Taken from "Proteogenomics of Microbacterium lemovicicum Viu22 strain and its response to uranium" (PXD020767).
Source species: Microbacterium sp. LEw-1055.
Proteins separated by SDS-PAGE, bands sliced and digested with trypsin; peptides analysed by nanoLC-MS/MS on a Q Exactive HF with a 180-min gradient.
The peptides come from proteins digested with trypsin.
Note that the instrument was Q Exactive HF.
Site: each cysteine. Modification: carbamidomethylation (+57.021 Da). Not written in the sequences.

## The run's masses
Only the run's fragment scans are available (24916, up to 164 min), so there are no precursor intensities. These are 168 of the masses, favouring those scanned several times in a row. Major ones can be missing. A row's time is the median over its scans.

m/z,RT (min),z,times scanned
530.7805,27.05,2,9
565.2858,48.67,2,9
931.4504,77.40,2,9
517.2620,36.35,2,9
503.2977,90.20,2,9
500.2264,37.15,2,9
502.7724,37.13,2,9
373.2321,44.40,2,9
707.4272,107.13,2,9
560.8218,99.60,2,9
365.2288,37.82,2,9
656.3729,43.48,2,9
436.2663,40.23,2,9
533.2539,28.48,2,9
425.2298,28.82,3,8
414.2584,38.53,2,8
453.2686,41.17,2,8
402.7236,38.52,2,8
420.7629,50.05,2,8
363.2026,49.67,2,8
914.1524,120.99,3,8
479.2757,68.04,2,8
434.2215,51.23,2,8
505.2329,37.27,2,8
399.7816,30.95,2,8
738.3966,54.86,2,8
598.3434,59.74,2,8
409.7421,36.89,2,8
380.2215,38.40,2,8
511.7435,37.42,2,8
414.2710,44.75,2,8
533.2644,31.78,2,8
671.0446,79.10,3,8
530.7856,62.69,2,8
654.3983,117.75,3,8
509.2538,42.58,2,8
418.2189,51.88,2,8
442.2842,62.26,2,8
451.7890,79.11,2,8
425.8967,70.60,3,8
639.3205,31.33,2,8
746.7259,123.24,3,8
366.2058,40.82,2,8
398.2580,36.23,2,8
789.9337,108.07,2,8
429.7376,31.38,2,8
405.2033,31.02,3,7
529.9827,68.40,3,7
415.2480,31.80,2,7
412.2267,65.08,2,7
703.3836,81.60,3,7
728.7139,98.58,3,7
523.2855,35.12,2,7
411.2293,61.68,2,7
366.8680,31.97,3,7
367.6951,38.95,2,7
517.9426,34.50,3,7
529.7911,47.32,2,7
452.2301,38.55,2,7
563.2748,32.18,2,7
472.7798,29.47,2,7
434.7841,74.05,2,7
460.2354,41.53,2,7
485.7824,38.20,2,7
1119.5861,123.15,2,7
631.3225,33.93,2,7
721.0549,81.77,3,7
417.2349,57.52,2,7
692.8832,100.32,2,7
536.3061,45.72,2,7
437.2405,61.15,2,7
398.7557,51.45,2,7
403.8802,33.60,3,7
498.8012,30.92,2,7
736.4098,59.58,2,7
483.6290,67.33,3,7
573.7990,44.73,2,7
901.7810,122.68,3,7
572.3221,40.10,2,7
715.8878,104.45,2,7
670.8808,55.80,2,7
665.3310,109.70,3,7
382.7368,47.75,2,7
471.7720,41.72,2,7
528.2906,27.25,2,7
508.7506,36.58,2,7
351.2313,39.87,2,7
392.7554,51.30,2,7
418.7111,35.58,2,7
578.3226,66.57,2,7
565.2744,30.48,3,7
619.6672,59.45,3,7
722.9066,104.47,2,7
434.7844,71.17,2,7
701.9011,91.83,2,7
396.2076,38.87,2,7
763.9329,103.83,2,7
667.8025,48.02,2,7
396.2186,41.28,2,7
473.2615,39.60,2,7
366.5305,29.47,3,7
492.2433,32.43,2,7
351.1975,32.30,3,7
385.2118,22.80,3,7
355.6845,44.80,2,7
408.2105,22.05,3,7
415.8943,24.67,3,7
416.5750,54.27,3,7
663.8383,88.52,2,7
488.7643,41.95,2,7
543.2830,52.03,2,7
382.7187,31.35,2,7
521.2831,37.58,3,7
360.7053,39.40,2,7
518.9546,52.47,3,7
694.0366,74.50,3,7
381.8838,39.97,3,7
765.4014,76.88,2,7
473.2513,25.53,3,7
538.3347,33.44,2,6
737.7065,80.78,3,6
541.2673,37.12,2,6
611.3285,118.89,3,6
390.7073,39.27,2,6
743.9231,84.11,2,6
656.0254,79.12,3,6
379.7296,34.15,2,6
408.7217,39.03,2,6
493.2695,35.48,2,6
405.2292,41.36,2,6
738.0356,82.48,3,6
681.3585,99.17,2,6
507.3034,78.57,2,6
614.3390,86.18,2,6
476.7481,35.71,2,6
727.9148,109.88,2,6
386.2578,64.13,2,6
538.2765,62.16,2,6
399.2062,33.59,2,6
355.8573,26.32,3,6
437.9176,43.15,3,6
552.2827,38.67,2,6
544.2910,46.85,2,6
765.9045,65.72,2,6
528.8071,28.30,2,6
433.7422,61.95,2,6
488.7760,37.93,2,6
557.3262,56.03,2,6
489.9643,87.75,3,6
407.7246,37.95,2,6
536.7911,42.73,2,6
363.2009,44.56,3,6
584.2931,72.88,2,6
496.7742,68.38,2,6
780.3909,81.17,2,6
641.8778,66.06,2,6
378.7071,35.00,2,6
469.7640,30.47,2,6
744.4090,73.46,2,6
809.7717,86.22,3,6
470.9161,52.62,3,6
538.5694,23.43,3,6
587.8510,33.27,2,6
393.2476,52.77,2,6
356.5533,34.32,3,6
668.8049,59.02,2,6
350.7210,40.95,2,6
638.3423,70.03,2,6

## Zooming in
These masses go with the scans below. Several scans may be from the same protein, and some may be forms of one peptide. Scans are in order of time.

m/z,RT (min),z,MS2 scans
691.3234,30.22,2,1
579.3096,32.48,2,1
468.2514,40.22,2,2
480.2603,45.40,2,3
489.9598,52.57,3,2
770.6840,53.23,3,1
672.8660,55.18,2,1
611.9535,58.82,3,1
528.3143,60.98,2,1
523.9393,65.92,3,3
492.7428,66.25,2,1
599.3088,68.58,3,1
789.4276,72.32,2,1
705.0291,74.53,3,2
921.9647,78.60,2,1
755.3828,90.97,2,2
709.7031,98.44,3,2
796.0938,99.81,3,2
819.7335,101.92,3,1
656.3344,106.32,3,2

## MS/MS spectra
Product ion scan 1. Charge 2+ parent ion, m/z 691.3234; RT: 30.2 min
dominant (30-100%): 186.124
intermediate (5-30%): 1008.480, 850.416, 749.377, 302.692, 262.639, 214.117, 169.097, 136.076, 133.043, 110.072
Hits:
#1 NVCSATGSTSIQ(+0.98)R | moderate, 80%
Peak identities:
- 186.124: a2
- 133.043: imm. C(cam)
- 749.377: y7
- 1008.480: y10
- 214.117: b2
- 850.416: y8

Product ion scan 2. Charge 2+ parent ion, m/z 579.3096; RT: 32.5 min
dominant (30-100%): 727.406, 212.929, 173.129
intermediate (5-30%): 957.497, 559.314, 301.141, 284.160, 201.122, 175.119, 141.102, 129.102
Hits:
#1 TVTEPAPTSVR | high, 90%
Peak identities:
- 173.129: a2
- 727.406: y7
- 201.122: b2
- 175.119: y1
- 957.497: y9
- 284.160: b3-18
- 559.314: y5

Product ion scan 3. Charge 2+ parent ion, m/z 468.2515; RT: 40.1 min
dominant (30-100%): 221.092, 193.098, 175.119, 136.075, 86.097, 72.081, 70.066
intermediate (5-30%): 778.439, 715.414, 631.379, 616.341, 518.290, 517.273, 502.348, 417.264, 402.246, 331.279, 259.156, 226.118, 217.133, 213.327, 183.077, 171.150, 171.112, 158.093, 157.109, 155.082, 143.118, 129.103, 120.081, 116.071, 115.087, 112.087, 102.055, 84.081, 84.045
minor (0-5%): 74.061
Hits:
#1 GYVVDGAVR | very high, 99%
Peak identities:
- 175.119: y1
- 72.081: imm. V
- 193.098: a2
- 136.075: imm. Y
- 221.092: b2
- 402.246: y4
- 112.087: imm. R-17
- 158.093: y1-17
- 157.109: y1-18
- 616.341: y6
- 517.273: y5
- 715.414: y7
- 143.118: internal AV-28
- 171.112: internal AV

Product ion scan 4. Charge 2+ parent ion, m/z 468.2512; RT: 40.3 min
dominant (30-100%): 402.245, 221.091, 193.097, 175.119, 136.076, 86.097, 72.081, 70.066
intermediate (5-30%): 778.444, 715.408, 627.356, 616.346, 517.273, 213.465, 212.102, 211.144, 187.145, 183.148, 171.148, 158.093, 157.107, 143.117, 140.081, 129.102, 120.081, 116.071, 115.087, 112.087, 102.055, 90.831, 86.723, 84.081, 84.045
Same precursor as scan 3 and at about the same time. Recurring here: scan 3's b2, y1, y4, y5, y6 and y7.
Hits:
#1 GYVVDGAVR | very high, 99%
Peak identities:
- 72.081: imm. V
- 175.119: y1
- 193.097: a2
- 136.076: imm. Y
- 402.245: y4
- 221.091: b2
- 158.093: y1-17
- 517.273: y5
- 112.087: imm. R-17
- 715.408: y7
- 616.346: y6
- 157.107: y1-18

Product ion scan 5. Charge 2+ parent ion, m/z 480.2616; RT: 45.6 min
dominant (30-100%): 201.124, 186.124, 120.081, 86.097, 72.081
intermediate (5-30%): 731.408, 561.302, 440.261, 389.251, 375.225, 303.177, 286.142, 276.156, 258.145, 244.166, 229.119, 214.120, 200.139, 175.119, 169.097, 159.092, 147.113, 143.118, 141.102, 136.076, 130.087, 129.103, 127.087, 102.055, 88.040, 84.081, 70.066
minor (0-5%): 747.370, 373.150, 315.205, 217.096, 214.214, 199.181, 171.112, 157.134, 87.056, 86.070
Hits:
#1 VEGIGDTIR | high, 95%
Peak identities:
- 72.081: imm. V
- 86.097: imm. L/I
- 201.124: a2
- 731.408: y7
- 229.119: b2
- 102.055: imm. E
- 389.251: y3
- 143.118: internal GI-28
- 561.302: y5
- 175.119: y1
- 258.145: a3
- 88.040: imm. D
- 286.142: b3
- 171.112: internal GI

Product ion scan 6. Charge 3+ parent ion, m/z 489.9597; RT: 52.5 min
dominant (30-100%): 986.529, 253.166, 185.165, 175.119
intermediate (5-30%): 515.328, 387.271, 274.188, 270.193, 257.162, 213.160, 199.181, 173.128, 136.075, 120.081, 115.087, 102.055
Hits:
#1 VLLRPSGTEQLVR | very high, 99%
Peak identities:
- 185.165: a2
- 175.119: y1
- 986.529: y9
- 515.328: y4
- 213.160: b2
- 387.271: y3
- 274.188: y2
- 102.055: imm. E
- 270.193: internal LR
- 257.162: y2-17

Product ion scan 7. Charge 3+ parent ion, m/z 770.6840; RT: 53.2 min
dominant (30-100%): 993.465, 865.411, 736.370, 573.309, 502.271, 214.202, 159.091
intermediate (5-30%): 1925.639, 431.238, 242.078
Hits:
#1 EGSDEAREKWEQEYAAAQGR | high, 90%
Peak identities:
- 159.091: imm. W
- 573.309: y6
- 736.370: y7
- 993.465: y9
- 865.411: y8
- 502.271: y5
- 431.238: y4

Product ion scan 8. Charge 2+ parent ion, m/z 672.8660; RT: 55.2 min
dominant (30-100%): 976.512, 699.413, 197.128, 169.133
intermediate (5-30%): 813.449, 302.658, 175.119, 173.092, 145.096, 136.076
Hits:
#1 TAPVYNPATGVVR | high, 90%
Peak identities:
- 169.133: internal PV-28
- 699.413: y7
- 976.512: y9
- 197.128: internal PV
- 136.076: imm. Y
- 813.449: y8
- 173.092: b2
- 145.096: a2
- 175.119: y1

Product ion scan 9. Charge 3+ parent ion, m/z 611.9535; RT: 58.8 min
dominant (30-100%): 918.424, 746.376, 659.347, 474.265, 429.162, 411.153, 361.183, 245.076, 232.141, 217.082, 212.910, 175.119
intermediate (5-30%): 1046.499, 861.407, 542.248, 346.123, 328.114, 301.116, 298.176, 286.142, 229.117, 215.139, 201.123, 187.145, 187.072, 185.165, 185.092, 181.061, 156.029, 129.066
Hits:
#1 DETTIVEGAGDSGQIEGR | very high, 99%
Peak identities:
- 245.076: b2
- 232.141: y2
- 361.183: y3
- 217.082: a2
- 746.376: y7
- 474.265: y4
- 429.162: b4-18
- 659.347: y6
- 918.424: y9
- 175.119: y1
- 129.066: internal GA
- 201.123: internal VE-28
- 187.145: internal TI-28
- 542.248: b5-18
- 187.072: internal EG
- 328.114: b3-18
- 1046.499: y11
- 861.407: y8
- 229.117: internal VE
- 346.123: b3
- 286.142: internal VEG
- 215.139: internal TI
- 301.116: internal GAGD

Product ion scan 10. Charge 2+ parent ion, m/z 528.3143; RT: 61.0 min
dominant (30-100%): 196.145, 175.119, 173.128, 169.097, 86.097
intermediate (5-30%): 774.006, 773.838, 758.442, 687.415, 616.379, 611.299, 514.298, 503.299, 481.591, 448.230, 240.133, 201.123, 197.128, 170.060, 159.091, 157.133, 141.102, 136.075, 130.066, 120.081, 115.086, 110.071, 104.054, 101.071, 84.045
Hits:
#1 TVPAALSQLR | very high, 99%
Peak identities:
- 86.097: imm. L/I
- 173.128: a2
- 175.119: y1
- 169.097: internal PA
- 141.102: internal PA-28
- 84.045: imm. Q-17
- 240.133: internal PAA
- 503.299: y4
- 197.128: internal VP
- 201.123: b2
- 616.379: y5
- 687.415: y6
- 101.071: imm. Q

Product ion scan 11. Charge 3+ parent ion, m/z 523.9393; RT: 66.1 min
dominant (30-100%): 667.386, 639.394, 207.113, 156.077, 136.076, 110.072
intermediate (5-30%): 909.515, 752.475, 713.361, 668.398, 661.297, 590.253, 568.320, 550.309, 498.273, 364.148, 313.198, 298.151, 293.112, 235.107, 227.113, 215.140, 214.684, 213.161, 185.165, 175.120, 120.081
Hits:
#1 GRVPASVIEAYEAAH | very high, 99%
Peak identities:
- 136.076: imm. Y
- 156.077: y1
- 110.072: imm. H
- 639.394: a7
- 207.113: internal AY-28
- 667.386: b7
- 568.320: b6
- 185.165: internal VI-28
- 227.113: y2
- 235.107: internal AY
- 298.151: y3
- 364.148: internal EAY
- 213.161: internal VI
- 661.297: y6
- 313.198: b3
- 590.253: y5
- 550.309: b6-18
- 293.112: internal YE
- 909.515: b9

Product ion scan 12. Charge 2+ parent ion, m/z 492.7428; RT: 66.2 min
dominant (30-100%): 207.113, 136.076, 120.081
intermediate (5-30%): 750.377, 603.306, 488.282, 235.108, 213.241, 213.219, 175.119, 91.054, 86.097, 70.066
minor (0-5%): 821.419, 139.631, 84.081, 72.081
Hits:
#1 YAFDLAER | very high, 99%
Peak identities:
- 136.076: imm. Y
- 207.113: a2
- 120.081: imm. F
- 488.282: y4
- 175.119: y1
- 235.108: b2
- 86.097: imm. L/I
- 750.377: y6
- 603.306: y5
- 821.419: y7

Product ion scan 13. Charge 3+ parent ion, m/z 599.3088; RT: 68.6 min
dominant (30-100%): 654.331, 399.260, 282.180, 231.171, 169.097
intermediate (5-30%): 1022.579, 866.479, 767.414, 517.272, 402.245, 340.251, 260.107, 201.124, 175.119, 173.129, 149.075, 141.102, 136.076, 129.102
Hits:
#1 MQQASLDGVVIHDINR | very high, 99%
Peak identities:
- 654.331: y5
- 260.107: b2
- 866.479: y7
- 1022.579: y9
- 175.119: y1
- 402.245: y3
- 517.272: y4
- 767.414: y6

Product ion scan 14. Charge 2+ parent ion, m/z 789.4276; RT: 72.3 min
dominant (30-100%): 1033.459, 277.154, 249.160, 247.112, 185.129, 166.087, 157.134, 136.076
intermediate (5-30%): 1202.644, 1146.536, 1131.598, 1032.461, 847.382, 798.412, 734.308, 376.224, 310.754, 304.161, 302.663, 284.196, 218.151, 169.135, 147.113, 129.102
Hits:
#1 YLVAPVHFAAQYAK | high, 90%
Peak identities:
- 249.160: a2
- 277.154: b2
- 136.076: imm. Y
- 376.224: b3
- 129.102: y1-18
- 1131.598: y10
- 284.196: internal LVA
- 798.412: y7
- 218.151: y2
- 1202.644: y11
- 147.113: y1

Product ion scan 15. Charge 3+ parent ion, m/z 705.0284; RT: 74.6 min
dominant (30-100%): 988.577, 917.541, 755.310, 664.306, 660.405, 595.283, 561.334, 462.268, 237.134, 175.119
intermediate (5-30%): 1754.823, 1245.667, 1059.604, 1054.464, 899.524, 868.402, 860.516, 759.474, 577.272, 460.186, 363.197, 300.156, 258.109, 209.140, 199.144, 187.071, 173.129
Hits:
#1 HVETQCLADAAGTVVVVSTR | very high, 99%
Peak identities:
- 660.405: y6
- 917.541: y9
- 561.334: y5
- 755.310: b6
- 595.283: b5
- 462.268: y4
- 175.119: y1
- 988.577: y10
- 237.134: b2
- 1054.464: b9
- 759.474: y7
- 868.402: b7
- 209.140: a2
- 187.071: internal AD
- 199.144: internal VV
- 860.516: y8
- 899.524: y9-18
- 1059.604: y11
- 363.197: y3
- 1245.667: y13
- 460.186: internal CLAD
- 577.272: b5-18
- 300.156: internal LAD
- 258.109: internal ADA

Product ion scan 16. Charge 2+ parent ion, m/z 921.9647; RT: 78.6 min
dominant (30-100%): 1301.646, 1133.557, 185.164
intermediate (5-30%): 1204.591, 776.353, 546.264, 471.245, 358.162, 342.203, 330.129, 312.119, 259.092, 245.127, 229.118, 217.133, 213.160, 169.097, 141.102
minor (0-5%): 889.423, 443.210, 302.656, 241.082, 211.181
Hits:
#1 LVEEAPAPFLTEEQNR | very high, 99%
Peak identities:
- 1301.646: y11
- 1133.557: y9
- 185.164: a2
- 330.129: internal EEA
- 213.160: b2
- 312.119: internal EEA-18
- 259.092: internal EE
- 229.118: internal VE
- 776.353: y6
- 546.264: y4
- 342.203: b3
- 471.245: b4
- 358.162: internal VEE
- 245.127: internal PF
- 141.102: internal AP-28
- 1204.591: y10
- 169.097: internal AP
- 217.133: internal PF-28
- 241.082: internal EE-18

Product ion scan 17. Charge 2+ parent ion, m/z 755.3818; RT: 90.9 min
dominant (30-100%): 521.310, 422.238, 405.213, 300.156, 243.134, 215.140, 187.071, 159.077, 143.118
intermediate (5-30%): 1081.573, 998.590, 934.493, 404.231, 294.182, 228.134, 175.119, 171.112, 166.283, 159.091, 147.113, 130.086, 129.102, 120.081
Hits:
#1 GEIEFDGQIVQFK | very high, 99%
Peak identities:
- 187.071: b2
- 300.156: b3
- 243.134: internal EI
- 422.238: y3
- 159.077: a2
- 521.310: y4
- 405.213: y3-17
- 215.140: internal EI-28
- 120.081: imm. F
- 147.113: y1
- 130.086: y1-17
- 934.493: y8
- 404.231: y3-18
- 1081.573: y9
- 294.182: y2
- 228.134: internal VQ
- 129.102: y1-18

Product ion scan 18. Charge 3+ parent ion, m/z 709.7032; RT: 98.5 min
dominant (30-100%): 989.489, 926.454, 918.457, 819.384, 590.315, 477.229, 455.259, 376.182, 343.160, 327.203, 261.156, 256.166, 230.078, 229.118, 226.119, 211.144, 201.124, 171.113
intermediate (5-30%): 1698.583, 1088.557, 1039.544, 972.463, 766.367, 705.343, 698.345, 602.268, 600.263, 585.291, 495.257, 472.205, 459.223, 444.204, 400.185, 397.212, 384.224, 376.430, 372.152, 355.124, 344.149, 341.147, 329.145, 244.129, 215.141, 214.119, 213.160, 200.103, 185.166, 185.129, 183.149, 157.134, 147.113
Hits:
#1 AALAQGADLDIVAVNDLTDNK | very high, 99%
Peak identities:
- 261.156: y2
- 256.166: b3
- 989.489: y9
- 819.384: y7
- 926.454: b10
- 477.229: y4
- 171.113: internal VA
- 918.457: y8
- 327.203: b4
- 376.182: y3
- 230.078: internal ND
- 590.315: y5
- 343.160: internal NDL
- 229.118: internal DL
- 201.124: internal DL-28
- 455.259: b5
- 1088.557: y10
- 200.103: internal AQ
- 400.185: internal AVND
- 384.224: internal ALAQ
- 147.113: y1
- 1039.544: b11
- 372.152: internal QGAD
- 244.129: y2-17
- 185.129: internal AL
- 972.463: y9-17
- 214.119: internal VN
- 705.343: y6
- 185.166: internal IV-28
- 329.145: internal VND
- 698.345: b8
- 157.134: internal AL-28
- 213.160: internal IV
- 215.141: internal LT
- 459.223: y4-18

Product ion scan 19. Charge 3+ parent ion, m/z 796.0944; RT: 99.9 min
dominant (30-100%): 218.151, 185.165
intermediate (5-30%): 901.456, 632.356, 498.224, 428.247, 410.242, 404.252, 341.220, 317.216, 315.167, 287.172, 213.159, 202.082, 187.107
Hits:
#1 LVSGGLLLQDADRFPGDIDSVAK | high, 90%
Peak identities:
- 185.165: a2
- 218.151: y2
- 213.159: b2
- 315.167: internal SGGL
- 202.082: internal SGG
- 404.252: y4
- 901.456: y9
- 317.216: y3
- 632.356: y6
- 187.107: internal VS

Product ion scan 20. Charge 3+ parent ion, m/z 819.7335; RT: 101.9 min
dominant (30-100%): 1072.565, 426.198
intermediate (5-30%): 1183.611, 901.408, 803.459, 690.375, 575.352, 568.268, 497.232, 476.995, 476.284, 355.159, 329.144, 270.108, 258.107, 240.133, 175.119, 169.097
Hits:
#1 AADPAAADAFDAAVQPGDLDVISTR | very high, 99%
Peak identities:
- 1072.565: y10
- 426.198: b5
- 575.352: y5
- 258.107: b3
- 803.459: y7
- 169.097: internal PA
- 329.144: internal AAAD
- 270.108: internal PGD
- 690.375: y6
- 901.408: b10
- 497.232: b6
- 1183.611: y11-17
- 240.133: internal PAA
- 175.119: y1
- 568.268: b7
- 476.284: y4
- 355.159: b4

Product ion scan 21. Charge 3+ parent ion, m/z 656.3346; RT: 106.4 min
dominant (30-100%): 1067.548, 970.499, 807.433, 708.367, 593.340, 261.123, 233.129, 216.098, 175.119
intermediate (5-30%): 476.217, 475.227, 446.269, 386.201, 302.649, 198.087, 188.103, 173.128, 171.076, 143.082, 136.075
Hits:
#1 NTLGIDASGAPYVDFASLR | very high, 99%
Peak identities:
- 233.129: internal PY-28
- 593.340: y5
- 1067.548: y9
- 708.367: y6
- 807.433: y7
- 970.499: y8
- 261.123: internal PY
- 216.098: b2
- 175.119: y1
- 446.269: y4
- 198.087: b2-18
- 136.075: imm. Y
- 386.201: b4
- 188.103: a2

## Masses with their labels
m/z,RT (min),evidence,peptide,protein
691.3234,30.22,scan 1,NVCSATGSTSIQ(+0.98)R (uncertain),-
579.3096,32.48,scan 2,TVTEPAPTSVR,-
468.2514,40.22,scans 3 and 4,GYVVDGAVR,-
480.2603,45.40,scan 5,VEGIGDTIR,-
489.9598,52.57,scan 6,VLLRPSGTEQLVR,-
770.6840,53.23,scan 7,EGSDEAREKWEQEYAAAQGR,-
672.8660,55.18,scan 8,TAPVYNPATGVVR,-
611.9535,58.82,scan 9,DETTIVEGAGDSGQIEGR,-
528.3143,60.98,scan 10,TVPAALSQLR,-
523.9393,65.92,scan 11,GRVPASVIEAYEAAH,-
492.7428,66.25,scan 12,YAFDLAER,a variant or close relative of 3-isopropylmalate dehydrogenase (A0A147ENJ7)
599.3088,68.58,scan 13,MQQASLDGVVIHDINR,-
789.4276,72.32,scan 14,YLVAPVHFAAQYAK,-
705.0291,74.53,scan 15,HVETQCLADAAGTVVVVSTR,-
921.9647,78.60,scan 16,LVEEAPAPFLTEEQNR,-
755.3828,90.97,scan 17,GEIEFDGQIVQFK,-
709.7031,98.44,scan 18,AALAQGADLDIVAVNDLTDNK,-
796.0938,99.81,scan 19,LVSGGLLLQDADRFPGDIDSVAK,-
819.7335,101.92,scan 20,AADPAAADAFDAAVQPGDLDVISTR,-
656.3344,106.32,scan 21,NTLGIDASGAPYVDFASLR,-